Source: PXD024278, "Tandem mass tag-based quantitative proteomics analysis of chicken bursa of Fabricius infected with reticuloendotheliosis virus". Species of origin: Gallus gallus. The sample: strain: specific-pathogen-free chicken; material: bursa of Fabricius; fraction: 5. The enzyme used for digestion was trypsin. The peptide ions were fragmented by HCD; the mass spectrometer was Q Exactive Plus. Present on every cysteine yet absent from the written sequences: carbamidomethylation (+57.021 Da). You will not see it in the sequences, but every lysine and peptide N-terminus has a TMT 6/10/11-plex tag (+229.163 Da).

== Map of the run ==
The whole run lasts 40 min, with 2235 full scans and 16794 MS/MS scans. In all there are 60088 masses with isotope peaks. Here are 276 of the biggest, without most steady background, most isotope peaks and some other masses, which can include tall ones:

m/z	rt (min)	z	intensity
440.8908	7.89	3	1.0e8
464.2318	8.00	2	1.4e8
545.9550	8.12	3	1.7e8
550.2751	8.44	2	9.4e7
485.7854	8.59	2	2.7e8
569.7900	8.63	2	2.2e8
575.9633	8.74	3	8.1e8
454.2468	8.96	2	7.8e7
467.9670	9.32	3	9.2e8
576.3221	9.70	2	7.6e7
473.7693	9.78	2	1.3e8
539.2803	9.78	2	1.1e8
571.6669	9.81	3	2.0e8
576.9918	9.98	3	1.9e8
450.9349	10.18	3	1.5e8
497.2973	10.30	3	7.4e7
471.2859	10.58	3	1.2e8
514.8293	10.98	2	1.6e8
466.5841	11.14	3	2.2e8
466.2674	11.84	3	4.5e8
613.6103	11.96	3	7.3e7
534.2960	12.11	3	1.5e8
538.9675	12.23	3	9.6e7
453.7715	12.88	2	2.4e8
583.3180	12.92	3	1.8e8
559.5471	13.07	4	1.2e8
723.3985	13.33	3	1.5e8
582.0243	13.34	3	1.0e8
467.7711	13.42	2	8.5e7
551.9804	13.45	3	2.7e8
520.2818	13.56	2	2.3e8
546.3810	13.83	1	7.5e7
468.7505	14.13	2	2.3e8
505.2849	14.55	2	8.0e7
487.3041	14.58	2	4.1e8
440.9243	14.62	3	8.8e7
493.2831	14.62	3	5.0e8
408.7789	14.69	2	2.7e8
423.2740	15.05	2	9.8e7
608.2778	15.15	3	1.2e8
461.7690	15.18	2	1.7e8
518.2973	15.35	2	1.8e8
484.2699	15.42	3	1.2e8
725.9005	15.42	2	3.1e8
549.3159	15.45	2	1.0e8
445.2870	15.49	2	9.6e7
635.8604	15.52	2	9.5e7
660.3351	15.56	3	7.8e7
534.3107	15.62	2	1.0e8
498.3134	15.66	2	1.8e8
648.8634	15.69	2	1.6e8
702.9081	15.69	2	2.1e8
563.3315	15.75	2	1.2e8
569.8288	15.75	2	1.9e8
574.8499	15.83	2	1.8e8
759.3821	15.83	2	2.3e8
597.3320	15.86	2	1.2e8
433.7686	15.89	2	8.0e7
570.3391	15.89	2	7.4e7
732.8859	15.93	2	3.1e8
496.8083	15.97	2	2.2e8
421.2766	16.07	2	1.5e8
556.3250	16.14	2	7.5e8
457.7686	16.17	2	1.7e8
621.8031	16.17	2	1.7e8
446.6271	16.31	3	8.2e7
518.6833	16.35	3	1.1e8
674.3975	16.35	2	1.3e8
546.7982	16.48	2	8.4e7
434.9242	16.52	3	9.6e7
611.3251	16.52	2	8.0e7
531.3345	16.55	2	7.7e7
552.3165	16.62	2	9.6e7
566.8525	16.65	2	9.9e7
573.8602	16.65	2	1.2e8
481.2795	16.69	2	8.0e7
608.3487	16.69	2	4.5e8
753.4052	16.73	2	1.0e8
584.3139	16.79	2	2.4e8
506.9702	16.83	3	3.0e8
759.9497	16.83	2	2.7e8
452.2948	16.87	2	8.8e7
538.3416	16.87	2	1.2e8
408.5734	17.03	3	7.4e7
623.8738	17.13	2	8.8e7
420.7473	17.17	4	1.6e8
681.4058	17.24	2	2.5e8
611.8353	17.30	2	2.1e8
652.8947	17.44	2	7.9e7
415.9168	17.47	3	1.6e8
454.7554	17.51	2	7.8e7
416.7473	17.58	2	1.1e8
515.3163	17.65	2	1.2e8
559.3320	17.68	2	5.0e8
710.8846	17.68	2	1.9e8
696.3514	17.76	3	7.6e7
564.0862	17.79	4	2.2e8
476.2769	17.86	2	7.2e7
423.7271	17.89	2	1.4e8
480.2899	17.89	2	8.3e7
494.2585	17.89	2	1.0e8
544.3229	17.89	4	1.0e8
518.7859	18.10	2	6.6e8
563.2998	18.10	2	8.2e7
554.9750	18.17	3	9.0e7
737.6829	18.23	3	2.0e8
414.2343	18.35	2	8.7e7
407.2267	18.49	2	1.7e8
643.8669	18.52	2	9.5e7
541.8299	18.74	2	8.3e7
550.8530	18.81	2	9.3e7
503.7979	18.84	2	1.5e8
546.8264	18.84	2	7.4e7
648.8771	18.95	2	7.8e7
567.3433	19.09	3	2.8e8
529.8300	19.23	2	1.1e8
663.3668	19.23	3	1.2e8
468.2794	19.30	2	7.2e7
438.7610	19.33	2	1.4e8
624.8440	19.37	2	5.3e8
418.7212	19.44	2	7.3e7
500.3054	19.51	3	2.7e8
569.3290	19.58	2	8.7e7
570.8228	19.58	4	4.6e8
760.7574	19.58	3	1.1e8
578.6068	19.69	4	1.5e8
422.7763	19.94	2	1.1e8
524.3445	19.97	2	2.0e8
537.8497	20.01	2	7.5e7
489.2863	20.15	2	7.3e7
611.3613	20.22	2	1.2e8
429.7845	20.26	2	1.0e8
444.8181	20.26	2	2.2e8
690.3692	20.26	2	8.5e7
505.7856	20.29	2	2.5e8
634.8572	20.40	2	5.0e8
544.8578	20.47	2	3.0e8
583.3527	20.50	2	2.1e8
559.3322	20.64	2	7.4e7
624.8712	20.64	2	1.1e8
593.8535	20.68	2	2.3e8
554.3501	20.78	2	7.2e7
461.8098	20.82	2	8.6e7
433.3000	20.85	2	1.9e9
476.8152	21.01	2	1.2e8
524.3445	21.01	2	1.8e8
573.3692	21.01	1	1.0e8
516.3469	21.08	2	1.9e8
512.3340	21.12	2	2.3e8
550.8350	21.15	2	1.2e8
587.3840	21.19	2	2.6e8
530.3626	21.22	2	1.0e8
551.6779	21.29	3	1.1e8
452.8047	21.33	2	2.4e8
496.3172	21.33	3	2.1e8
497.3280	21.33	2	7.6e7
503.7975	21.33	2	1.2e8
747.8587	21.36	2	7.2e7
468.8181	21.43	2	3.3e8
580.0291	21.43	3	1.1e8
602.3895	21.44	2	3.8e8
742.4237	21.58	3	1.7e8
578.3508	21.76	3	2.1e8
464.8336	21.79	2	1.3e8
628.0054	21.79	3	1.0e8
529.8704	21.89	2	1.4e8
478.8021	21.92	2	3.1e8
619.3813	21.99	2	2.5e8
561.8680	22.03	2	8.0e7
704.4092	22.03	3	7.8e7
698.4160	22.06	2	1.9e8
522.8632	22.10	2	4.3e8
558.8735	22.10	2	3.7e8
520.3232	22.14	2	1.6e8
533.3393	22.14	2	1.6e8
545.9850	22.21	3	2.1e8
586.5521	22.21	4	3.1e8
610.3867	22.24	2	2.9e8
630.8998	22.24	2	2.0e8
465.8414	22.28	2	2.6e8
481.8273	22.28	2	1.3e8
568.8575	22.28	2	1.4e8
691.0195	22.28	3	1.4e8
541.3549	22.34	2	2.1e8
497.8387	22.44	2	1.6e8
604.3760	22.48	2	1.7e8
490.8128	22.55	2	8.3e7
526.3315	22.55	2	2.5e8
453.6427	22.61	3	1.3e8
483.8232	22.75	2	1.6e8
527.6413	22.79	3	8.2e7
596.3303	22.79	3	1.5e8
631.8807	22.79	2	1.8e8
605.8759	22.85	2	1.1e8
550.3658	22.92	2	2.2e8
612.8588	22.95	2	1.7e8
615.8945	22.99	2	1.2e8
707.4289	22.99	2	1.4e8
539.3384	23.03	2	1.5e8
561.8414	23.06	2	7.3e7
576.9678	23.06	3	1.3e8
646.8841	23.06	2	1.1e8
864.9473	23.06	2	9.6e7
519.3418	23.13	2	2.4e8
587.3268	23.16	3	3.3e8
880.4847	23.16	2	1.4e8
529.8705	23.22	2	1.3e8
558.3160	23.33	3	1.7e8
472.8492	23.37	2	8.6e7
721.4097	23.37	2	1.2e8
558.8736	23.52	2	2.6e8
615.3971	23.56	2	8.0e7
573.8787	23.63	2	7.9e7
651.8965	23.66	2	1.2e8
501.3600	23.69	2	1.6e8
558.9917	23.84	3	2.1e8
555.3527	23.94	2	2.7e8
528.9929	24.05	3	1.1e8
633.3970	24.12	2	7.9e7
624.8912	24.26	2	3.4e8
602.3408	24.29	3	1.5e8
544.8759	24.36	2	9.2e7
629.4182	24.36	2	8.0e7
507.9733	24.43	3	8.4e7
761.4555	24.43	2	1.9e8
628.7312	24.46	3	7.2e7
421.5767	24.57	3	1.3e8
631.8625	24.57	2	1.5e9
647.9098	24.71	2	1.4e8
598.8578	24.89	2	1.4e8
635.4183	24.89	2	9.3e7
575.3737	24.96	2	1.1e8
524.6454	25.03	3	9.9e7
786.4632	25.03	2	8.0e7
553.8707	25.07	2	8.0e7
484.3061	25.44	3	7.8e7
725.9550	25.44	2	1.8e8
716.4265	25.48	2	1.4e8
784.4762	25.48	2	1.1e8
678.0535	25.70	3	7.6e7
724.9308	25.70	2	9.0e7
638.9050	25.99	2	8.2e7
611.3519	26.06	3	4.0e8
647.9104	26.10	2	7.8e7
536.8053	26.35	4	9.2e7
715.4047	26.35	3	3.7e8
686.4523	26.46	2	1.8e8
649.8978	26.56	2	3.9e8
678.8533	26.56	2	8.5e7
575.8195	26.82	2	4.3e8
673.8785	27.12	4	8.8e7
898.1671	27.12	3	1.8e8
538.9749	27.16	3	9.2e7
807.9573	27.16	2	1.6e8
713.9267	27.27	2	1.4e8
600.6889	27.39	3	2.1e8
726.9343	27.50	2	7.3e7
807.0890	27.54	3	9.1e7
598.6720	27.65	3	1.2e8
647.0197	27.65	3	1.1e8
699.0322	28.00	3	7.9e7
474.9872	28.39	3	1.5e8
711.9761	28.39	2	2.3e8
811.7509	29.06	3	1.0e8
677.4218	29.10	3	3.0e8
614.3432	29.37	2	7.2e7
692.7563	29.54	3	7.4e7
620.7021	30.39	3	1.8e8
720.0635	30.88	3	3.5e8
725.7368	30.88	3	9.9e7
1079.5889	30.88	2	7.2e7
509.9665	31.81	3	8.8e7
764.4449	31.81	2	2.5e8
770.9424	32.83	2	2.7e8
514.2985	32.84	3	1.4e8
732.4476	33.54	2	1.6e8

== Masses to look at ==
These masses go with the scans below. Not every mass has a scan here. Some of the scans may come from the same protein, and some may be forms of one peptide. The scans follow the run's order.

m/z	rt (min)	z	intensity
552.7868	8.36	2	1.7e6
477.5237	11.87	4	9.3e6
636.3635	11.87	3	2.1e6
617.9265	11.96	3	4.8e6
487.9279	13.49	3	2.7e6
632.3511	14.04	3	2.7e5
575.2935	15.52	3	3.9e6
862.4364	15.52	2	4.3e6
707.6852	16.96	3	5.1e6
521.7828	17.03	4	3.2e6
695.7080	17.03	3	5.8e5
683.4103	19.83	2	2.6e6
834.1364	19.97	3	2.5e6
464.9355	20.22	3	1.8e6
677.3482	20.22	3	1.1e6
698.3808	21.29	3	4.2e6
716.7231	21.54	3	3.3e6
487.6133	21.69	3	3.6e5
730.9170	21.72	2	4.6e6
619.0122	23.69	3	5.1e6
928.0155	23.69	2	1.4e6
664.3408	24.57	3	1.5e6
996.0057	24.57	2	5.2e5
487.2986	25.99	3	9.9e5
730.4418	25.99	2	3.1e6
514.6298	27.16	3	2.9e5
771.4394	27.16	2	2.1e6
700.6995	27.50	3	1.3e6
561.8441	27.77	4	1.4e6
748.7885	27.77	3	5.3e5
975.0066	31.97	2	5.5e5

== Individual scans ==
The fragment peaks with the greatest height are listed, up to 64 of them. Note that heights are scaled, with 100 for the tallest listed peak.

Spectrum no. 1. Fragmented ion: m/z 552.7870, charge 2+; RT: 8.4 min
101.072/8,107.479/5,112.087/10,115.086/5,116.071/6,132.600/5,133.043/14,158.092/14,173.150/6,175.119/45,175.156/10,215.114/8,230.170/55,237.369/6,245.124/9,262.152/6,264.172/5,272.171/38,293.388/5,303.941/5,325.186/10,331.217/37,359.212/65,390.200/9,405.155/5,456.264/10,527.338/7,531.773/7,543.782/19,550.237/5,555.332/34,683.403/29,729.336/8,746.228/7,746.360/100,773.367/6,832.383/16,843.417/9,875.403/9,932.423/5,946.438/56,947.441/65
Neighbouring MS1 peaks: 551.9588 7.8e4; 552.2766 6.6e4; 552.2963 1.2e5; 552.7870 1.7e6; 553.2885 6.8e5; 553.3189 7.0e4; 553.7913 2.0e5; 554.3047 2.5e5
Possible sequences:
1. EPVQCSR, almost certain
Source protein: Protein/nucleic acid deglycase DJ-1 (PARK7, Q8UW59)
Fragment annotation: 101.072 imm. Q; 112.087 imm. R-NH3; 133.043 imm. C(cam); 158.092 y1-NH3+; 175.119 y1+; 230.170 cleaved tag; 245.124 y2-NH3+; 262.152 y2+; 325.186 int(PVQ); 331.217 a1+; 359.212 b1+; 405.155 y3-NH3+; 456.264 b2+; 527.338 a3+; 543.782 parent-H2O++; 550.237 y4+; 555.332 b3+; 683.403 b4+; 729.336 y6-NH3+; 746.360 y6+; 843.417 b5+

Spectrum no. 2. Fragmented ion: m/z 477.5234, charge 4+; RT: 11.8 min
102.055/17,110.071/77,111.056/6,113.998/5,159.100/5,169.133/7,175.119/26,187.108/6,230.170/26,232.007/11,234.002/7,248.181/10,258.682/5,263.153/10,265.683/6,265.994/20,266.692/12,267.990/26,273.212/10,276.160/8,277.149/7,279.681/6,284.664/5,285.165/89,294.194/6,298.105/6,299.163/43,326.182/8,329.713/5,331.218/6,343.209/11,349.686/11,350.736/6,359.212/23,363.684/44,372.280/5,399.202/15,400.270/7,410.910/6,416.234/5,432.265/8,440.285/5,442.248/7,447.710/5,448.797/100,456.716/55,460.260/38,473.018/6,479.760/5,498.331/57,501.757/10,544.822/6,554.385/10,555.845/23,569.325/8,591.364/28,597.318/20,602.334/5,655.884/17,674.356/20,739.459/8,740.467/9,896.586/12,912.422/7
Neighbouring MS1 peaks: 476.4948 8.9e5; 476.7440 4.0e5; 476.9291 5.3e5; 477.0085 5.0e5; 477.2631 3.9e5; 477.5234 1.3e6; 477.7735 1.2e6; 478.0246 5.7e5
Possible sequences:
1. ETHEADVPVKPAR, almost certain
Source protein: Microtubule actin crosslinking factor 1 (MACF1, A0A8V0Z4R2)
Fragment annotation: 102.055 imm. E; 110.071 imm. H; 175.119 y1+; 230.170 cleaved tag; 299.163 b3++; 326.182 y3-NH3+; 331.218 a1+; 343.209 y3+; 350.736 y4++; 359.212 b1+; 363.684 b4++; 399.202 b5++; 400.270 y5++; 432.265 a2+; 440.285 y6-NH3++; 442.248 b2-H2O+; 447.710 b6-H2O++; 448.797 y6++; 456.716 b6++; 460.260 b2+; 473.018 parent-H2O++++; 498.331 y7++; 554.385 int(PVK); 555.845 y8++; 569.325 a3+; 591.364 y9++; 597.318 b3+; 655.884 y10++; 896.586 y6+; 912.422 b6+

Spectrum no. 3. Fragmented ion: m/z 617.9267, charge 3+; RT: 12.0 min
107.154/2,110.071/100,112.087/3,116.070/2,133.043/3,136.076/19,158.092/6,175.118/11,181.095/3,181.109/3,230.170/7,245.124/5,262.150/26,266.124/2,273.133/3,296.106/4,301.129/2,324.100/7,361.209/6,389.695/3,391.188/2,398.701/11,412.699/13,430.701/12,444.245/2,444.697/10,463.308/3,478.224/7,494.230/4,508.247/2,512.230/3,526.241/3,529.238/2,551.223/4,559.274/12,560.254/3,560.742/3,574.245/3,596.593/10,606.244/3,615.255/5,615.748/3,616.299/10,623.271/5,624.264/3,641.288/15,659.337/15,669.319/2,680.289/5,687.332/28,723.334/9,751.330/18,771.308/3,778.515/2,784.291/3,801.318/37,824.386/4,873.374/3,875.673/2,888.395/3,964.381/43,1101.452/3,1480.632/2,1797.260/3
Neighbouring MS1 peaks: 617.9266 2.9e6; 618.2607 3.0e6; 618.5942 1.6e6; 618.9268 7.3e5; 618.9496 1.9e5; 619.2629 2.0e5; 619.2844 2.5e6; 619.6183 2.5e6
Possible sequences:
1. MM[Oxidation]N[Deamidated]GAHYCYSESR, almost certain
Source protein: Protein/nucleic acid deglycase DJ-1 (PARK7, Q8UW59)
Fragment annotation: 110.071 imm. H; 112.087 imm. R-NH3; 133.043 imm. C(cam); 136.076 imm. Y; 158.092 y1-NH3+; 175.118 y1+; 230.170 cleaved tag; 245.124 y2-NH3+; 262.150 y2+; 266.124 int(GAH); 273.133 int(HY-CO); 296.106 int(YC-CO); 301.129 int(HY); 324.100 int(YC); 361.209 b1+; 444.245 b2-CH4SO+; 444.697 b6++; 478.224 y4+; 508.247 b2+; 551.223 y8++; 559.274 b3-CH4SO+; 596.593 parent-CH4SO+++; 606.244 b8++; 615.255 y10++; 616.299 b4-CH4SO+; 623.271 b3+; 624.264 y5-NH3+; 641.288 y5+; 680.289 b4+; 687.332 b5-CH4SO+; 723.334 a5+; 751.330 b5+; 784.291 y6-NH3+; 801.318 y6+; 824.386 b6-CH4SO+; 888.395 b6+; 964.381 y7+

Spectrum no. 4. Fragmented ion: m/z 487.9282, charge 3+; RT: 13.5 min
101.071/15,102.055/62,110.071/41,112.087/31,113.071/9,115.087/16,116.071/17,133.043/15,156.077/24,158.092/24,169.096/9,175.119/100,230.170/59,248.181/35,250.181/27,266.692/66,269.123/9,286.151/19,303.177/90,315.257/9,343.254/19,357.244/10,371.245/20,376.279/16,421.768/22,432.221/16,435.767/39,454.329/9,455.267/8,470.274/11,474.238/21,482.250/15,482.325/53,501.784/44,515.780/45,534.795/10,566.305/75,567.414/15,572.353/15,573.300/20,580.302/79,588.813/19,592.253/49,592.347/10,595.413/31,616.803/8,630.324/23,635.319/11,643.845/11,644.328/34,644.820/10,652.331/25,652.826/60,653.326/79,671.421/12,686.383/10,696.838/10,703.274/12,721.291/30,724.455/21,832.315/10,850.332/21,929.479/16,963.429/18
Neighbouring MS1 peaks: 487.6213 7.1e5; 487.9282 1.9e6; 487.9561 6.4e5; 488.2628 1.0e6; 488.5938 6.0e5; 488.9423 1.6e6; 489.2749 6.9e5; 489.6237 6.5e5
Possible sequences:
1. LRLEECEQR, almost certain
Source protein: Microtubule actin crosslinking factor 1 (MACF1, A0A8V0Z4R2)
Fragment annotation: 101.071 imm. Q; 102.055 imm. E; 112.087 imm. R-NH3; 133.043 imm. C(cam); 158.092 y1-NH3+; 175.119 y1+; 230.170 cleaved tag; 250.181 b2++; 286.151 y2-NH3+; 303.177 y2+; 315.257 a1+; 343.254 b1+; 371.245 b4++; 432.221 y3+; 435.767 b5++; 482.250 parent-NH3+++; 482.325 b2-NH3+; 515.780 b6++; 580.302 b7++; 592.253 y4+; 595.413 b3-NH3+; 635.319 b8-H2O++; 644.328 b8++; 703.274 y5-H2O+; 721.291 y5+; 724.455 b4-NH3+; 832.315 y6-H2O+; 850.332 y6+; 963.429 y7+

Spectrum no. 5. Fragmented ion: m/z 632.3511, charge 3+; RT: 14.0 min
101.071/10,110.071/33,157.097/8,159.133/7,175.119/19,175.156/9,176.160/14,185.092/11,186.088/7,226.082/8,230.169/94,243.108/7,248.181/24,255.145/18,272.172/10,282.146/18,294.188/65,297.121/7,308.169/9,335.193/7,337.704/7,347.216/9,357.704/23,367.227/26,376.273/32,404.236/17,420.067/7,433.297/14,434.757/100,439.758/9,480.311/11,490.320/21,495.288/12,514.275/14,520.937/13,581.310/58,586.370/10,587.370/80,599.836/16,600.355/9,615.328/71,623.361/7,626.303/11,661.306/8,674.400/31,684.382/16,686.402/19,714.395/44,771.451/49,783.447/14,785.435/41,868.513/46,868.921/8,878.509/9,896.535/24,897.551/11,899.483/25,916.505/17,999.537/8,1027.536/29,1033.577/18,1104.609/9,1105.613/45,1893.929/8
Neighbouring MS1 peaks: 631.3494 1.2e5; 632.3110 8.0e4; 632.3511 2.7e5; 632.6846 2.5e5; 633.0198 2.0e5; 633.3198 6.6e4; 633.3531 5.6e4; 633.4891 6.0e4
Possible sequences:
1. SSPNVANQPPSPGGK, almost certain
Source protein: Afadin (AFDN, A0A8V0XL29)
Fragment annotation: 101.071 imm. Q; 157.097 int(SP-CO); 185.092 int(SP); 186.088 int(AN); 230.169 cleaved tag; 243.108 int(NQ); 282.146 int(PPS); 294.188 y4++; 337.704 y5++; 376.273 y1+; 404.236 b2+; 433.297 y2+; 434.757 y7++; 490.320 y3+; 587.370 y4+; 615.328 b4+; 674.400 y5+; 686.402 a5+; 714.395 b5+; 771.451 y6+; 785.435 b6+; 868.513 y7+; 899.483 b7+; 999.537 a8+; 1027.536 b8+

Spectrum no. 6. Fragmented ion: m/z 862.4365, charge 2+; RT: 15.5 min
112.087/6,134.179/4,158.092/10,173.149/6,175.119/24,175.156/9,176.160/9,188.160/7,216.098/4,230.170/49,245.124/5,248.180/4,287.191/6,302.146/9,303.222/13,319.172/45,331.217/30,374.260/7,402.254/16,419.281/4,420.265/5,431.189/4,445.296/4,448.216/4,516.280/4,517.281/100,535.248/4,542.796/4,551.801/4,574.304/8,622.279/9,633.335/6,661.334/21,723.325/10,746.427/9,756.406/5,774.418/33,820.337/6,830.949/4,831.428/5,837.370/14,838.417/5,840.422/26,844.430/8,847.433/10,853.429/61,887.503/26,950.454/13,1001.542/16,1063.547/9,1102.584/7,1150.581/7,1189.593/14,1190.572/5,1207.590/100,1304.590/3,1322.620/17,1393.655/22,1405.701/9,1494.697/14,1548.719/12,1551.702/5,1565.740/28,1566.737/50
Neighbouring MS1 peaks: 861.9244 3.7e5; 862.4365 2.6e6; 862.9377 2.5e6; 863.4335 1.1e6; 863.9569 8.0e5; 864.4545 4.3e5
Possible sequences:
1. TADGSLLNTSSEGSR, almost certain
Source protein: Fragile X messenger ribonucleoprotein 1 (FMR1, F1NF19)
Fragment annotation: 112.087 imm. R-NH3; 158.092 y1-NH3+; 175.119 y1+; 216.098 int(NT); 230.170 cleaved tag; 245.124 y2-NH3+; 302.146 y3-NH3+; 303.222 a1+; 319.172 y3+; 331.217 b1+; 374.260 a2+; 402.254 b2+; 431.189 y4-NH3+; 448.216 y4+; 517.281 b3+; 535.248 y5+; 574.304 b4+; 622.279 y6+; 661.334 b5+; 723.325 y7+; 746.427 a6+; 756.406 b6-H2O+; 774.418 b6+; 820.337 y8-NH3+; 837.370 y8+; 853.429 parent-H2O++; 887.503 b7+; 950.454 y9+; 1001.542 b8+; 1063.547 y10+; 1102.584 b9+; 1190.572 y12-NH3+; 1207.590 y12+; 1322.620 y13+; 1393.655 y14+; 1405.701 b12+

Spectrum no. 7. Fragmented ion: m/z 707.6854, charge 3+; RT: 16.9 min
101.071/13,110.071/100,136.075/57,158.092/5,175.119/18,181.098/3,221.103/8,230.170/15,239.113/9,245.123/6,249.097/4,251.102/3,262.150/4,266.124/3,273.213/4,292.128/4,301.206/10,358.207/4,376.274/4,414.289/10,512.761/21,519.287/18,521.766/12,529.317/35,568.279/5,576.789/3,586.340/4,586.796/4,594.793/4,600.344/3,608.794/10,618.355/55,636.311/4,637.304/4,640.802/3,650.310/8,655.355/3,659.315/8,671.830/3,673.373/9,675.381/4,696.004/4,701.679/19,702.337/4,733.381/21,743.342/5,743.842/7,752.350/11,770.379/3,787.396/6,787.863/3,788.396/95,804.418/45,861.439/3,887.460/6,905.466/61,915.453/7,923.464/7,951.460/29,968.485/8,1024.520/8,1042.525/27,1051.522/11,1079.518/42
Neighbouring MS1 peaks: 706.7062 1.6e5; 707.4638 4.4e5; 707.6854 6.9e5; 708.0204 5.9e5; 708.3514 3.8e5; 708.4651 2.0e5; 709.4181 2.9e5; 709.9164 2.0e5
Possible sequences:
1. ALDGSDYQHTADVGSLSR, almost certain
Source protein: Microtubule actin crosslinking factor 1 (MACF1, A0A8V0Z4R2)
Fragment annotation: 101.071 imm. Q; 110.071 imm. H; 136.075 imm. Y; 158.092 y1-NH3+; 175.119 y1+; 221.103 int(HT-H2O); 230.170 cleaved tag; 239.113 int(HT); 245.123 y2-NH3+; 262.150 y2+; 266.124 int(QH); 273.213 a1+; 292.128 int(YQ); 301.206 b1+; 358.207 y3-NH3+; 414.289 b2+; 512.761 y10-H2O++; 519.287 y5+; 521.766 y10++; 529.317 b3+; 576.789 y11-H2O++; 586.340 b4+; 600.344 y6-H2O+; 608.794 b9++; 618.355 y6+; 650.310 b10-H2O++; 655.355 b5-H2O+; 659.315 b10++; 673.373 b5+; 701.679 parent-H2O+++; 733.381 y7+; 743.342 b12-H2O++; 743.842 b12-H2O++ isotope; 752.350 b12++; 770.379 b6-H2O+; 787.396 y8-NH3+; 787.863 y15-H2O++; 788.396 b6+; 804.418 y8+; 887.460 y9-H2O+; 905.466 y9+; 923.464 a7+; 951.460 b7+; 1024.520 y10-H2O+; 1042.525 y10+; 1051.522 a8+; 1079.518 b8+

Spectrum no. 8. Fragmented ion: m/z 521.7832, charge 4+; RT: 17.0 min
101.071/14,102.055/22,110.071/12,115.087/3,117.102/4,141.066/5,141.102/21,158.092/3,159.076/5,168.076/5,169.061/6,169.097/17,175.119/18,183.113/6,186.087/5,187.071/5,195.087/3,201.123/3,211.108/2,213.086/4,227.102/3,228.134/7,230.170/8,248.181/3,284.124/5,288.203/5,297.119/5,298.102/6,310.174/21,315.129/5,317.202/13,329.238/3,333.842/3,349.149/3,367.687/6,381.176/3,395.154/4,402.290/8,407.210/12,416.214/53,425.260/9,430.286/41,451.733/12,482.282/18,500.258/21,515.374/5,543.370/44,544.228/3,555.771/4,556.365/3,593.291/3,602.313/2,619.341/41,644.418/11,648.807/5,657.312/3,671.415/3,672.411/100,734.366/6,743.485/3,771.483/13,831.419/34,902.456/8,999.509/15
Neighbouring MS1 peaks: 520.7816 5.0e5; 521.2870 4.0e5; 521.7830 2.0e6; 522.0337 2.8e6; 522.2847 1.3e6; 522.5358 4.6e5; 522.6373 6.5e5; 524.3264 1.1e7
Possible sequences:
1. SLLEVQGEPAPDHGHIR, almost certain
Source protein: Microtubule actin crosslinking factor 1 (MACF1, A0A8V0Z4R2)
Fragment annotation: 101.071 imm. Q; 102.055 imm. E; 110.071 imm. H; 141.102 int(PA-CO); 158.092 y1-NH3+; 159.076 int(GE-CO); 169.061 int(GE-H2O); 169.097 int(PA); 175.119 y1+; 186.087 int(QG); 187.071 int(GE); 195.087 int(HG); 213.086 int(PD); 227.102 int(EP); 228.134 int(VQ); 230.170 cleaved tag; 284.124 int(GEP); 288.203 y2+; 297.119 int(QGE-H2O); 310.174 y5++; 315.129 int(QGE); 317.202 b1+; 333.842 y9+++; 367.687 y6++; 381.176 int(PAPD); 402.290 a2+; 407.210 y7-H2O++; 416.214 y7++; 425.260 y3+; 430.286 b2+; 451.733 y8++; 482.282 y4+; 500.258 y9++; 515.374 a3+; 543.370 b3+; 544.228 int(PDHGH); 555.771 y10-H2O++; 593.291 y11++; 602.313 y5-NH3+; 619.341 y5+; 644.418 a4+; 648.807 y12-NH3++; 657.312 int(PDHGHI); 672.411 b4+; 734.366 y6+; 743.485 a5+; 771.483 b5+; 831.419 y7+; 902.456 y8+; 999.509 y9+

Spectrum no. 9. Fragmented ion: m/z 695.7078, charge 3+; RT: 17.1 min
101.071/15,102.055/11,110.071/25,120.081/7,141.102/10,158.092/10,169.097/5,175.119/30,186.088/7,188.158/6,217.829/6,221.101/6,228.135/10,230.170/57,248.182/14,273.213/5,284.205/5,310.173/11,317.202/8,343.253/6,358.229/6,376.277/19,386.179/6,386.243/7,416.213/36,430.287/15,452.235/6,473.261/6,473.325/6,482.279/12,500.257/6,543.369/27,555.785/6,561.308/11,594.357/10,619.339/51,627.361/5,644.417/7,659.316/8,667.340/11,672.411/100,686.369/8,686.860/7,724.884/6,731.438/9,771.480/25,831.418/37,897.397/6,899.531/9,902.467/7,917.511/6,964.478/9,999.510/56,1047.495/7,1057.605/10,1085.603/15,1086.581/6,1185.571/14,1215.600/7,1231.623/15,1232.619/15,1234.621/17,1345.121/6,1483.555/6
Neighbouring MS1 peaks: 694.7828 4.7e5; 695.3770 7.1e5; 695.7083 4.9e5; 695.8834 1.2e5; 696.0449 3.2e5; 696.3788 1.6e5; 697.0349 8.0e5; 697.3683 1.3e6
Possible sequences:
1. SLLEVQGEPAPDHGHIR picked at isotope +1, almost certain
Source protein: Microtubule actin crosslinking factor 1 (MACF1, A0A8V0Z4R2)
Fragment annotation: 101.071 imm. Q; 102.055 imm. E; 110.071 imm. H; 141.102 int(PA-CO); 158.092 y1-NH3+; 169.097 int(PA); 175.119 y1+; 186.088 int(QG); 228.135 int(VQ); 230.170 cleaved tag; 310.173 y5++; 317.202 b1+; 416.213 y7++; 430.287 b2+; 482.279 y4+; 500.257 y9++; 543.369 b3+; 619.339 y5+; 644.417 a4+; 672.411 b4+; 771.480 b5+; 831.418 y7+; 899.531 b6+; 902.467 y8+; 999.510 y9+; 1057.605 a8+; 1085.603 b8+; 1185.571 y11+

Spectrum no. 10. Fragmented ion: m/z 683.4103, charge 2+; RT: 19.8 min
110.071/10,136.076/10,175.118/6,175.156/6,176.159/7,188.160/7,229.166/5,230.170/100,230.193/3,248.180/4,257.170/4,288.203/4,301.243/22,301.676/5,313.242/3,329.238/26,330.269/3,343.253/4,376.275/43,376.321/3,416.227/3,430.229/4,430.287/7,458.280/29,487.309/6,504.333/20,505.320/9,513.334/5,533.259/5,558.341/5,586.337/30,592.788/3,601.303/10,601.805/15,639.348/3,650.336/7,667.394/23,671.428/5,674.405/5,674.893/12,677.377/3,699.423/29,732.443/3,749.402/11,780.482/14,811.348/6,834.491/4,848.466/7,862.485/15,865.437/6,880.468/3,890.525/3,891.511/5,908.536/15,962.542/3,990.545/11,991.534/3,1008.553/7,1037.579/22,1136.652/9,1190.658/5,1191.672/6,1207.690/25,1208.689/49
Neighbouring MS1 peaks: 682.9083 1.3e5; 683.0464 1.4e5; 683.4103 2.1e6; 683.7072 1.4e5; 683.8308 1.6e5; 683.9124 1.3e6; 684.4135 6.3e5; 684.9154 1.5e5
Possible sequences:
1. VEQLYQK, almost certain
Source protein: Microtubule actin crosslinking factor 1 (MACF1, A0A8V0Z4R2)
Fragment annotation: 136.076 imm. Y; 230.170 cleaved tag; 301.243 a1+; 329.238 b1+; 376.275 y1+; 430.287 a2+; 458.280 b2+; 487.309 y2-NH3+; 504.333 y2+; 558.341 a3+; 586.337 b3+; 667.394 y3+; 671.428 a4+; 674.405 parent-H2O++; 674.893 parent-NH3++; 699.423 b4+; 780.482 y4+; 834.491 a5+; 862.485 b5+; 891.511 y5-NH3+; 908.536 y5+; 962.542 a6+; 990.545 b6+; 1037.579 y6+

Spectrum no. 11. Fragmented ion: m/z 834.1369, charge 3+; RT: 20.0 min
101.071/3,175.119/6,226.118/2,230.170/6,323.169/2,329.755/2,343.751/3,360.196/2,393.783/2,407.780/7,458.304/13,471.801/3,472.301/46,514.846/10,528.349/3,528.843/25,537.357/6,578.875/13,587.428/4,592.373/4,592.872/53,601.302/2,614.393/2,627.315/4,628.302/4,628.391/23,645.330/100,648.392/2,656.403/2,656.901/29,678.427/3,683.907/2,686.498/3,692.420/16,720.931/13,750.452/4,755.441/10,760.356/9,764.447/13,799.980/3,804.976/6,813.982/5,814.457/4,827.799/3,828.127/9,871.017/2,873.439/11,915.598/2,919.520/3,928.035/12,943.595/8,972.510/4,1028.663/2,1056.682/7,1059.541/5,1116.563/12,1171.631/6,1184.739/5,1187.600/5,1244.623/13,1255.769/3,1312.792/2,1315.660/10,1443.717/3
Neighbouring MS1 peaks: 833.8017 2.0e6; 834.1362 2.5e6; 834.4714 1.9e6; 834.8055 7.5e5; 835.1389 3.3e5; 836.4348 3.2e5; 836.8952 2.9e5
Possible sequences:
1. KVQEIQAGAGSVIDPTSGQR picked at isotope +1, almost certain
Source protein: Microtubule actin crosslinking factor 1 (MACF1, A0A8V0Z4R2)
Fragment annotation: 101.071 imm. Q; 175.119 y1+; 230.170 cleaved tag; 323.169 y6++; 343.751 b2++; 360.196 y3+; 407.780 b3++; 472.301 b4++; 528.843 b5++; 587.428 b1+; 592.872 b6++; 627.315 y6-H2O+; 628.302 y6-NH3+; 628.391 b7++; 645.330 y6+; 648.392 b8-NH3++; 656.901 b8++; 683.907 b9-NH3++; 686.498 b2+; 692.420 b9++; 720.931 b10++; 755.441 b11-H2O++; 760.356 y7+; 764.447 b11++; 804.976 b12-H2O++; 813.982 b12++; 827.799 parent-H2O+++; 828.127 parent-NH3+++; 873.439 y8+; 915.598 a4+; 919.520 b14-NH3++; 928.035 b14++; 943.595 b4+; 972.510 y9+; 1056.682 b5+; 1059.541 y10+; 1116.563 y11+; 1184.739 b6+; 1187.600 y12+; 1244.623 y13+; 1255.769 b7+; 1312.792 b8+; 1315.660 y14+; 1443.717 y15+

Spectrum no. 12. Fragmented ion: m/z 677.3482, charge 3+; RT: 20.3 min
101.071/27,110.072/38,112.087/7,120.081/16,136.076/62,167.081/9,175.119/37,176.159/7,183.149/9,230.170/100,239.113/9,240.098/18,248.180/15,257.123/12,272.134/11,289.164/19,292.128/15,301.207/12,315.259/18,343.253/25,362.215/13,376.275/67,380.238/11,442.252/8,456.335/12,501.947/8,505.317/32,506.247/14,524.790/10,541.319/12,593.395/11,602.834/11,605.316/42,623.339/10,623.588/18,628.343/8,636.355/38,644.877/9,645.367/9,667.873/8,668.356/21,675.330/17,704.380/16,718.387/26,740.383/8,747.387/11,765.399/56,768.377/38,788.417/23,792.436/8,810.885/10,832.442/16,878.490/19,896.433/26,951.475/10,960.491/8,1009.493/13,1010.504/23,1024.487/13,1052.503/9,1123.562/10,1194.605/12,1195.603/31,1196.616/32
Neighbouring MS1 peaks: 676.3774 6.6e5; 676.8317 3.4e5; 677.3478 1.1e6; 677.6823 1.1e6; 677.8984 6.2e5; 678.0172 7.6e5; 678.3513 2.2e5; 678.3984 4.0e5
Possible sequences:
1. M[Oxidation]EVYQQQIEMEK, almost certain
Source protein: Microtubule actin crosslinking factor 1 (MACF1, A0A8V0Z4R2)
Fragment annotation: 101.071 imm. Q; 136.076 imm. Y; 230.170 cleaved tag; 376.275 y1+; 442.252 b2-CH4SO+; 505.317 y2+; 506.247 b2+; 541.319 b3-CH4SO+; 605.316 b3+; 636.355 y3+; 704.380 b4-CH4SO+; 740.383 a4+; 747.387 y4-H2O+; 765.399 y4+; 768.377 b4+; 832.442 b5-CH4SO+; 878.490 y5+; 896.433 b5+; 960.491 b6-CH4SO+; 1024.487 b6+

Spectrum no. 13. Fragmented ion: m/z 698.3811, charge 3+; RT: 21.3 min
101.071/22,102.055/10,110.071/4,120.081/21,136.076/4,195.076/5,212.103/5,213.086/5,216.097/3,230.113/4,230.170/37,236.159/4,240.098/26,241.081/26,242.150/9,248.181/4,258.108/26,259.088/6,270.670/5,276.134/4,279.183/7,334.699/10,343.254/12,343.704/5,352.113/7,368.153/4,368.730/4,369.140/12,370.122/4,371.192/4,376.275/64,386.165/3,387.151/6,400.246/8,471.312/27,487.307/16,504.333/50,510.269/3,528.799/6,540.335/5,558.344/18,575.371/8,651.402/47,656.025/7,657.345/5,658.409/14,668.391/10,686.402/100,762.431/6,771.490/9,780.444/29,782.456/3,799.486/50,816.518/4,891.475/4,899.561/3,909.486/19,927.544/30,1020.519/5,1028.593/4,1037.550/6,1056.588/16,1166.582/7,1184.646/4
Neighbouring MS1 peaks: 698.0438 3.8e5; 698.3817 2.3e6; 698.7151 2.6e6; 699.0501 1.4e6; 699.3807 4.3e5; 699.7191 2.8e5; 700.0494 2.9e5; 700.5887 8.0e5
Possible sequences:
1. LQSQIQEQEEFQK, almost certain
Source protein: Microtubule actin crosslinking factor 1 (MACF1, A0A8V0Z4R2)
Fragment annotation: 101.071 imm. Q; 102.055 imm. E; 120.081 imm. F; 216.097 int(QS); 230.113 int(QE-CO); 230.170 cleaved tag; 240.098 int(QE-H2O); 242.150 int(QI); 258.108 int(QE); 276.134 int(FQ); 343.254 b1+; 368.153 int(QEQ-H2O); 369.140 int(EQE-H2O); 371.192 int(IQE); 376.275 y1+; 386.165 int(QEQ); 387.151 int(EQE); 471.312 b2+; 487.307 y2-NH3+; 504.333 y2+; 510.269 y6-H2O++; 540.335 b3-H2O+; 558.344 b3+; 651.402 y3+; 658.409 a4+; 668.391 b4-H2O+; 686.402 b4+; 762.431 y4-H2O+; 771.490 a5+; 780.444 y4+; 782.456 b5-NH3+; 799.486 b5+; 891.475 y5-H2O+; 909.486 y5+; 927.544 b6+; 1020.519 y6-NH3+; 1028.593 a7+; 1037.550 y6+; 1056.588 b7+; 1166.582 y7+; 1184.646 b8+

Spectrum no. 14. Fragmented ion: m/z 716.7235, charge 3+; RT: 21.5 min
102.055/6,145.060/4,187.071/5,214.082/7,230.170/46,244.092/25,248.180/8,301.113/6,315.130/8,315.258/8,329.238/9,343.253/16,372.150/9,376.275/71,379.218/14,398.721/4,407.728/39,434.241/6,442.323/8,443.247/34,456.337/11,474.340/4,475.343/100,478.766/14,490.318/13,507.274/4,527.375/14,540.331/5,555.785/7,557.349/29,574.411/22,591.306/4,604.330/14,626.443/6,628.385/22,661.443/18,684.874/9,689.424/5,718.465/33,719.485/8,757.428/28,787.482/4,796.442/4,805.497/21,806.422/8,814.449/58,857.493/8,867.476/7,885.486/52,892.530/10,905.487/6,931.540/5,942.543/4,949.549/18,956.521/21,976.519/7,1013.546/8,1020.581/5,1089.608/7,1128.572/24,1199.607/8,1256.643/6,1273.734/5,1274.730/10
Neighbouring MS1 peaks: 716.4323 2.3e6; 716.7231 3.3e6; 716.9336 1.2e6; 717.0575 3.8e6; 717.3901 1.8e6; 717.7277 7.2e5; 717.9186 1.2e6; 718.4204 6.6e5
Possible sequences:
1. VLDAEGAAGDAGSSGSVVK, almost certain
Source protein: Microtubule actin crosslinking factor 1 (MACF1, A0A8V0Z4R2)
Fragment annotation: 102.055 imm. E; 145.060 int(GS); 187.071 int(DA); 230.170 cleaved tag; 244.092 int(AGD); 301.113 int(GDAG); 315.130 int(AAGD); 329.238 b1+; 376.275 y1+; 442.323 b2+; 475.343 y2+; 557.349 b3+; 574.411 y3+; 628.385 b4+; 661.443 y4+; 718.465 y5+; 757.428 b5+; 787.482 y6-H2O+; 796.442 b6-H2O+; 805.497 y6+; 814.449 b6+; 857.493 a7+; 867.476 b7-H2O+; 885.486 b7+; 892.530 y7+; 931.540 y8-H2O+; 949.549 y8+; 956.521 b8+; 1013.546 b9+; 1020.581 y9+; 1128.572 b10+; 1199.607 b11+

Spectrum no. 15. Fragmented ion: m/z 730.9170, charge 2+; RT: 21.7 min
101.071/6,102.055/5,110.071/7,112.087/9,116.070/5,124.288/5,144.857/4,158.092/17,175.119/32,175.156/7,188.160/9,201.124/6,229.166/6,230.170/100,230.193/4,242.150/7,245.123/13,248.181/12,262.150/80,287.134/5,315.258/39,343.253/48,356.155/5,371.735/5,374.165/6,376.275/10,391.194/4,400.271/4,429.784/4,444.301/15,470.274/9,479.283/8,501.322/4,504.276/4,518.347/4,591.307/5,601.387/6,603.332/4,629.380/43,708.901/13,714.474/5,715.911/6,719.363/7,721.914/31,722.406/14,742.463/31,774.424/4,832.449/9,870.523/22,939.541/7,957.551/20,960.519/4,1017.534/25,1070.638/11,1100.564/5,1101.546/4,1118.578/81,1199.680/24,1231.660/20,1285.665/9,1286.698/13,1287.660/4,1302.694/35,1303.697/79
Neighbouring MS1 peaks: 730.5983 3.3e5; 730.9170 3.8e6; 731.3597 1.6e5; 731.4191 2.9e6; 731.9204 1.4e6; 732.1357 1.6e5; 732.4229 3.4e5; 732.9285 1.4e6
Possible sequences:
1. ITGQLQSLESR, almost certain
Source protein: Microtubule actin crosslinking factor 1 (MACF1, A0A8V0Z4R2)
Fragment annotation: 101.071 imm. Q; 102.055 imm. E; 112.087 imm. R-NH3; 158.092 y1-NH3+; 175.119 y1+; 201.124 int(SL); 230.170 cleaved tag; 242.150 int(QL); 245.123 y2-NH3+; 262.150 y2+; 287.134 int(TGQ); 315.258 a1+; 343.253 b1+; 374.165 y3-NH3+; 391.194 y3+; 444.301 b2+; 501.322 b3+; 504.276 y4+; 591.307 y5+; 601.387 a4+; 629.380 b4+; 714.474 a5+; 719.363 y6+; 721.914 parent-H2O++; 722.406 parent-NH3++; 742.463 b5+; 832.449 y7+; 870.523 b6+; 939.541 b7-H2O+; 957.551 b7+; 1017.534 y9+; 1070.638 b8+; 1100.564 y10-H2O+; 1101.546 y10-NH3+; 1118.578 y10+; 1199.680 b9+

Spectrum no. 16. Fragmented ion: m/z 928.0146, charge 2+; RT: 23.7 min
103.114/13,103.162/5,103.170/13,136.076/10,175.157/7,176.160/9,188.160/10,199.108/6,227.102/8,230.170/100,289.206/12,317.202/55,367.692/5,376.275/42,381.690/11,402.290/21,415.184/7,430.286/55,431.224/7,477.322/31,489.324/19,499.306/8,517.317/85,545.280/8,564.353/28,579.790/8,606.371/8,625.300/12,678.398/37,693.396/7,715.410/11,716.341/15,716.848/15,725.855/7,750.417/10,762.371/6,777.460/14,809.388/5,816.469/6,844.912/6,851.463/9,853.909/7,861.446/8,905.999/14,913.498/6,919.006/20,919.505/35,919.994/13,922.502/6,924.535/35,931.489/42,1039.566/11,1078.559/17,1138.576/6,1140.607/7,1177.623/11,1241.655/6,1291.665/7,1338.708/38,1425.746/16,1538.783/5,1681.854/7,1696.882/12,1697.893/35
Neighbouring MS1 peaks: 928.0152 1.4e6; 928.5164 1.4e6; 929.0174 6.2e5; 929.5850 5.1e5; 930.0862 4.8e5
Possible sequences:
1. SLSPTTDFVNSTK, almost certain
Source protein: Serpin family B member 5 (SERPINB5, A0A8V0YCF4)
Fragment annotation: 199.108 int(PT); 230.170 cleaved tag; 289.206 a1+; 317.202 b1+; 376.275 y1+; 402.290 a2+; 415.184 int(PTTD); 430.286 b2+; 477.322 y2+; 489.324 a3+; 499.306 b3-H2O+; 517.317 b3+; 564.353 y3+; 678.398 y4+; 715.410 b5+; 777.460 y5+; 816.469 b6+; 919.006 parent-H2O++; 919.505 parent-NH3++; 924.535 y6+; 931.489 b7+; 1039.566 y7+; 1078.559 b8+; 1140.607 y8+; 1177.623 b9+; 1241.655 y9+; 1291.665 b10+; 1338.708 y10+; 1425.746 y11+
Probably mixed in: EHEHVVECISWAPESSYSTISEATGSETK (4+), giving 693.396 y4+; 750.417 y5+; 762.371 b4+; 851.463 y6+; 922.502 y7+; 1138.576 y9+

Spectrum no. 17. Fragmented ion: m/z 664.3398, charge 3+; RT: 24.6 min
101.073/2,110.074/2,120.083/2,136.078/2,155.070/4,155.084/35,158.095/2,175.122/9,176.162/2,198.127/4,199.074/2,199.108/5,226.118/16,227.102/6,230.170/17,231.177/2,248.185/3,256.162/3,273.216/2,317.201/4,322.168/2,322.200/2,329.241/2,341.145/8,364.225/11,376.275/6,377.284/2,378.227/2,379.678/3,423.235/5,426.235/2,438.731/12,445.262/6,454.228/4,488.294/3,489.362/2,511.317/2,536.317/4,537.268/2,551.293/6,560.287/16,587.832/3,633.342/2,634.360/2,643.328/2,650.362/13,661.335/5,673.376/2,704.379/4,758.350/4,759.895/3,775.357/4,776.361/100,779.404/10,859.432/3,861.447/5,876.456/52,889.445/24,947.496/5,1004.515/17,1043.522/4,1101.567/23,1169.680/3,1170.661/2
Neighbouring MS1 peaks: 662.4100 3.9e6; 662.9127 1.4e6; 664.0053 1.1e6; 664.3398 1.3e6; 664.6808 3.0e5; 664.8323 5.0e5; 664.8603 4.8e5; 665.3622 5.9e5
Possible sequences:
1. SQDTDLPGAPENLTFR picked at isotope +1, almost certain
Source protein: Afadin (AFDN, A0A8V0XL29)
Fragment annotation: 158.095 y1-NH3+; 199.108 int(PE-CO); 226.118 int(PGA); 227.102 int(PE); 230.170 cleaved tag; 317.201 b1+; 341.145 int(PEN); 423.235 y3+; 438.731 y7++; 445.262 b2+; 454.228 int(PENL); 536.317 y4+; 551.293 y10++; 560.287 b3+; 633.342 a4+; 643.328 b4-H2O+; 650.362 y5+; 661.335 b4+; 758.350 b5-H2O+; 776.361 b5+; 779.404 y6+; 859.432 y7-NH3+; 861.447 a6+; 876.456 y7+; 889.445 b6+; 947.496 y8+; 1004.515 y9+; 1043.522 b8+; 1101.567 y10+

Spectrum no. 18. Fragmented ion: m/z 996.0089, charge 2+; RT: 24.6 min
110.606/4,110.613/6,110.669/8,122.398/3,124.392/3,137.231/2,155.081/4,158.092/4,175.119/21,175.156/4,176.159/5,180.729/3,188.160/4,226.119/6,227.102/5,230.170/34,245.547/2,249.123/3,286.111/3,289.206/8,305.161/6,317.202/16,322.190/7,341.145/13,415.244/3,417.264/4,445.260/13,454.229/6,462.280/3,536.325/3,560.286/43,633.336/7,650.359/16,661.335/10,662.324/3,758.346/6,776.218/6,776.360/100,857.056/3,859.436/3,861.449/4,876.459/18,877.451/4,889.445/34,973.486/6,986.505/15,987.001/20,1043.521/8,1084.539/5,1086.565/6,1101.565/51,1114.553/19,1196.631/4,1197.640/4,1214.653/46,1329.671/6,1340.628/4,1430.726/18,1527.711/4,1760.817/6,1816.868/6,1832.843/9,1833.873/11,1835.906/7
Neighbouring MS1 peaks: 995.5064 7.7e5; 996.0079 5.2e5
Possible sequences:
1. SQDTDLPGAPENLTFR picked at isotope +1, almost certain
Source protein: Afadin (AFDN, A0A8V0XL29)
Fragment annotation: 155.081 int(PG); 158.092 y1-NH3+; 175.119 y1+; 226.119 int(PGA); 227.102 int(PE); 230.170 cleaved tag; 249.123 int(TF); 289.206 a1+; 305.161 y2-NH3+; 317.202 b1+; 322.190 y2+; 341.145 int(PEN); 417.264 a2+; 445.260 b2+; 454.229 int(PENL); 536.325 y4+; 560.286 b3+; 633.336 y5-NH3+; 650.359 y5+; 661.335 b4+; 758.346 b5-H2O+; 776.360 b5+; 859.436 y7-NH3+; 861.449 a6+; 876.459 y7+; 889.445 b6+; 986.505 b7+; 987.001 parent-NH3++; 1043.521 b8+; 1084.539 y10-NH3+; 1086.565 a9+; 1101.565 y10+; 1114.553 b9+; 1196.631 y11-H2O+; 1197.640 y11-NH3+; 1214.653 y11+; 1329.671 y12+; 1430.726 y13+

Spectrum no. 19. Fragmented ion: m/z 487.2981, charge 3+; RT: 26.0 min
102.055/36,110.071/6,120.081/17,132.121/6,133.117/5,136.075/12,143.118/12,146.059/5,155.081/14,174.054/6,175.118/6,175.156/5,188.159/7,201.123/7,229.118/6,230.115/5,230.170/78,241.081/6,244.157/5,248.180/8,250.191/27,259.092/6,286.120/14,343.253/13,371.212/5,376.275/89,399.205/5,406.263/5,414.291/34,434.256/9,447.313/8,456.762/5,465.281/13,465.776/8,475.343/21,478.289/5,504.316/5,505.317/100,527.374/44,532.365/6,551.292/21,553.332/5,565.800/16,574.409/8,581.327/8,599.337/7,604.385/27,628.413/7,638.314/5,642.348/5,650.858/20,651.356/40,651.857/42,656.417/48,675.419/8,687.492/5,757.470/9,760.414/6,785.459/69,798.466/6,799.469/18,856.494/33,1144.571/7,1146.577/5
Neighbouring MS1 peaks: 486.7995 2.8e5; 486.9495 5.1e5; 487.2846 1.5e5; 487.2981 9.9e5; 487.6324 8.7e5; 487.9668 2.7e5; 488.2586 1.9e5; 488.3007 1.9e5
Possible sequences:
1. LALEEAVEK, almost certain
Source protein: Microtubule actin crosslinking factor 1 (MACF1, A0A8V0Z4R2)
Fragment annotation: 102.055 imm. E; 201.123 int(VE-CO); 229.118 int(VE); 230.170 cleaved tag; 241.081 int(EE-H2O); 244.157 y2-H2O++; 259.092 int(EE); 343.253 b1+; 376.275 y1+; 414.291 b2+; 505.317 y2+; 527.374 b3+; 604.385 y3+; 656.417 b4+; 675.419 y4+; 785.459 b5+; 856.494 b6+

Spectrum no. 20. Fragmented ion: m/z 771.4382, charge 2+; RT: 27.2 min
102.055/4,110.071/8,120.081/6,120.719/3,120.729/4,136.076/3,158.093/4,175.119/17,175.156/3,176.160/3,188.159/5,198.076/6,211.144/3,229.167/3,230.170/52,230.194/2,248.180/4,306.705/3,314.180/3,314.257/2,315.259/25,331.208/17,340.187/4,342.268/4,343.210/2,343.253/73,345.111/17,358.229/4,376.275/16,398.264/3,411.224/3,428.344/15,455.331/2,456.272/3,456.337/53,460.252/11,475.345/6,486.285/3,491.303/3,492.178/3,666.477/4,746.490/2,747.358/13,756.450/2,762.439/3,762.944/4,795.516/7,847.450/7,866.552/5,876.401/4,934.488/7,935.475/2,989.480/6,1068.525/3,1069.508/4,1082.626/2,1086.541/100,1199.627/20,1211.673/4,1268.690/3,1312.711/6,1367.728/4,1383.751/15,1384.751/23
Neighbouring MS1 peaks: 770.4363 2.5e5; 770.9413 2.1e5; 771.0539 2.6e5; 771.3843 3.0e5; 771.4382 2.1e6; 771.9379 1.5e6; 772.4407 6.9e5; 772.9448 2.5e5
Possible sequences:
1. LIPLEASEEGVR, almost certain
Source protein: Microtubule actin crosslinking factor 1 (MACF1, A0A8V0Z4R2)
Fragment annotation: 102.055 imm. E; 158.093 y1-NH3+; 175.119 y1+; 211.144 int(IP); 230.170 cleaved tag; 314.180 y3-NH3+; 315.259 a1+; 331.208 y3+; 340.187 int(PLE); 343.253 b1+; 411.224 int(PLEA); 428.344 a2+; 456.337 b2+; 460.252 y4+; 666.477 b4+; 747.358 y7+; 762.439 parent-H2O++; 762.944 parent-H2O++ isotope; 795.516 b5+; 866.552 b6+; 876.401 y8+; 989.480 y9+; 1068.525 y10-H2O+; 1069.508 y10-NH3+; 1082.626 b8+; 1086.541 y10+; 1199.627 y11+; 1211.673 b9+; 1268.690 b10+

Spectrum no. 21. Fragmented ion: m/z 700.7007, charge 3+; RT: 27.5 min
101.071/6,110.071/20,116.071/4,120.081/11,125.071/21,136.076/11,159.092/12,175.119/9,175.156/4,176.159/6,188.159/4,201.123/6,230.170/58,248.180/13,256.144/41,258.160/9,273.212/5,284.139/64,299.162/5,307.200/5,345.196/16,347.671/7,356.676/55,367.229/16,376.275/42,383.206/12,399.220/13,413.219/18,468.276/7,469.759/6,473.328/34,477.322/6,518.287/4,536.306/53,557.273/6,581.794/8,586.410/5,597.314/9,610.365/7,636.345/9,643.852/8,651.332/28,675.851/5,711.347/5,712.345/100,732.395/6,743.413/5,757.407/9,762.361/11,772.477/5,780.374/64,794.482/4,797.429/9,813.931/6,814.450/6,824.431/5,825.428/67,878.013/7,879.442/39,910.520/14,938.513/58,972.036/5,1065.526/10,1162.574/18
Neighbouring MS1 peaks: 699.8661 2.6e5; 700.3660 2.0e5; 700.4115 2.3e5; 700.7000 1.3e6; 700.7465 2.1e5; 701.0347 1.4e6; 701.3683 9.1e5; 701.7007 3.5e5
Possible sequences:
1. HTEDLLPWVEDCK, almost certain
Source protein: Microtubule actin crosslinking factor 1 (MACF1, A0A8V0Z4R2)
Fragment annotation: 110.071 imm. H; 159.092 imm. W; 230.170 cleaved tag; 256.144 int(PW-CO); 284.139 int(PW); 299.162 b3++; 347.671 b4-H2O++; 356.676 b4++; 367.229 b1+; 376.275 y1+; 383.206 int(PWV); 413.219 b5++; 468.276 b2+; 469.759 b6++; 518.287 b7++; 536.306 y2+; 581.794 y7++; 597.314 b3+; 651.332 y3+; 712.345 b4+; 762.361 y4-H2O+; 780.374 y4+; 797.429 a5+; 825.428 b5+; 879.442 y5+; 910.520 a6+; 938.513 b6+; 1065.526 y6+; 1162.574 y7+

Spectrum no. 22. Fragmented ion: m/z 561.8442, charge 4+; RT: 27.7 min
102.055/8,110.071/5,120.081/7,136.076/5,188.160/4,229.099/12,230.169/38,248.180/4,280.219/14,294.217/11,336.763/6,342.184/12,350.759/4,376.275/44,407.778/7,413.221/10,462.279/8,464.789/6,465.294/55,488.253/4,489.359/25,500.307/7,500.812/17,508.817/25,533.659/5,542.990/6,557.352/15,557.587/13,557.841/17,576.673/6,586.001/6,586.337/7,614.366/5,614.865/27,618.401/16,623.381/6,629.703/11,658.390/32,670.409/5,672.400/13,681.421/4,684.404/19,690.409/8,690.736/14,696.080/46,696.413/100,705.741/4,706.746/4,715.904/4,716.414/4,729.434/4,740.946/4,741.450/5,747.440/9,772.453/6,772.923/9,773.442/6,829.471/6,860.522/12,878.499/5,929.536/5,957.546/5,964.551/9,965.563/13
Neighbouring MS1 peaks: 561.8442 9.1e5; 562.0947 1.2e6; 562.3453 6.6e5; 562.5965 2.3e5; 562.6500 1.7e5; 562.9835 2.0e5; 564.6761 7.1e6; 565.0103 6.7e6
Possible sequences:
1. KLNDALDRLEELK, almost certain
Source protein: Microtubule actin crosslinking factor 1 (MACF1, A0A8V0Z4R2)
Fragment annotation: 102.055 imm. E; 230.169 cleaved tag; 294.217 b1++; 350.759 b2++; 376.275 y1+; 407.778 b3++; 462.279 b8+++; 465.294 b4++; 489.359 y2+; 500.307 y6-NH3++; 500.812 b5++; 508.817 y6++; 542.990 b10+++; 557.352 b6++; 557.587 parent-NH3++++; 557.841 parent-NH3++++ isotope; 586.001 b11+++; 586.337 b11+++ isotope; 614.366 y8-NH3++; 614.865 b7++; 618.401 y3+; 658.390 y9++; 684.404 b8-NH3++; 715.904 y10++; 729.434 y4-H2O+; 740.946 b9-NH3++; 741.450 b9-NH3++ isotope; 747.440 y4+; 772.923 y11++; 829.471 y12++; 860.522 y5+; 878.499 b11++

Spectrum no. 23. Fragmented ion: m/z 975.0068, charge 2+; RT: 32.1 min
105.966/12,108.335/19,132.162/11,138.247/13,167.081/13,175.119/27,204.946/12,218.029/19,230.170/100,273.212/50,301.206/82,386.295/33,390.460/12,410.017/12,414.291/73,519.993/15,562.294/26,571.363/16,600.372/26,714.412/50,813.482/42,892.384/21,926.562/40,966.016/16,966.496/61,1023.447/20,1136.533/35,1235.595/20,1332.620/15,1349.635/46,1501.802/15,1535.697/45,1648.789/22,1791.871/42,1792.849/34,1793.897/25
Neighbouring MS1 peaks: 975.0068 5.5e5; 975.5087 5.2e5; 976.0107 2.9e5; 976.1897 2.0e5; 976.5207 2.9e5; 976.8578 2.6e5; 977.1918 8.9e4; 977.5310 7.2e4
Possible sequences: unassigned

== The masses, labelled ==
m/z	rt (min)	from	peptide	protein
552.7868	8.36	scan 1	EPVQCSR	PARK7
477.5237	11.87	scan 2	ETHEADVPVKPAR	MACF1
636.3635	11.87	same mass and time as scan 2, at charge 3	ETHEADVPVKPAR	MACF1
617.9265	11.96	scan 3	MM[Oxidation]N[Deamidated]GAHYCYSESR	PARK7
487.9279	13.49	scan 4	LRLEECEQR	MACF1
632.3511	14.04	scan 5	SSPNVANQPPSPGGK	AFDN
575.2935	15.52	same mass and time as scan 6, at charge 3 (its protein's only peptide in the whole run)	TADGSLLNTSSEGSR	FMR1 (rests on one peptide)
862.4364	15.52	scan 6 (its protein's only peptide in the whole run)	TADGSLLNTSSEGSR	FMR1 (rests on one peptide)
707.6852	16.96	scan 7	ALDGSDYQHTADVGSLSR	MACF1
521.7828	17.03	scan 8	SLLEVQGEPAPDHGHIR	MACF1
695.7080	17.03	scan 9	SLLEVQGEPAPDHGHIR picked at isotope +1	MACF1
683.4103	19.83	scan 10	VEQLYQK	MACF1
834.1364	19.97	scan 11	KVQEIQAGAGSVIDPTSGQR picked at isotope +1	MACF1
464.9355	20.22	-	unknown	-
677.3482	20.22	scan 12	M[Oxidation]EVYQQQIEMEK	MACF1
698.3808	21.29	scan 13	LQSQIQEQEEFQK	MACF1
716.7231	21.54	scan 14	VLDAEGAAGDAGSSGSVVK	MACF1
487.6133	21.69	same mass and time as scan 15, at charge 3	ITGQLQSLESR	MACF1
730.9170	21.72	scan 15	ITGQLQSLESR	MACF1
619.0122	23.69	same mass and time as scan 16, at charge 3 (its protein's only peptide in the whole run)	SLSPTTDFVNSTK	SERPINB5 (rests on one peptide)
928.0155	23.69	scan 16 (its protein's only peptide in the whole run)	SLSPTTDFVNSTK	SERPINB5 (rests on one peptide)
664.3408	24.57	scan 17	SQDTDLPGAPENLTFR picked at isotope +1	AFDN
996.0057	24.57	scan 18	SQDTDLPGAPENLTFR picked at isotope +1	AFDN
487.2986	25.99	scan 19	LALEEAVEK	MACF1
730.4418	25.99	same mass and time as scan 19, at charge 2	LALEEAVEK	MACF1
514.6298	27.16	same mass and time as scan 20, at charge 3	LIPLEASEEGVR	MACF1
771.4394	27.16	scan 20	LIPLEASEEGVR	MACF1
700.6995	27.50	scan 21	HTEDLLPWVEDCK	MACF1
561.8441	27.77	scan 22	KLNDALDRLEELK	MACF1
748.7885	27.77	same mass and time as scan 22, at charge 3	KLNDALDRLEELK	MACF1
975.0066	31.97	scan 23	unknown	-

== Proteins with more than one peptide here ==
- Scans 1 and 3: 2 peptides of Protein/nucleic acid deglycase DJ-1 (PARK7, Q8UW59). These scans cover residues 42-48 and 133-145 of its 189 residues.
- Scans 2, 4, 7, 8, 9, 10, 11, 12, 13, 14, 15, 19, 20, 21 and 22: 14 peptides of Microtubule actin crosslinking factor 1 (MACF1, A0A8V0Z4R2). These scans cover residues 929-935, 1051-1059, 2565-2584, 2736-2744, 2823-2834, 2960-2972, 3399-3416, 3835-3853, 3950-3966, 4717-4729, 4799-4811, 5306-5316, 6150-6161 and 6997-7009 of its 7412 residues.
- Scans 5, 17 and 18: 2 peptides of Afadin (AFDN, A0A8V0XL29). These scans cover residues 1159-1173 and 1844-1859 of its 1891 residues.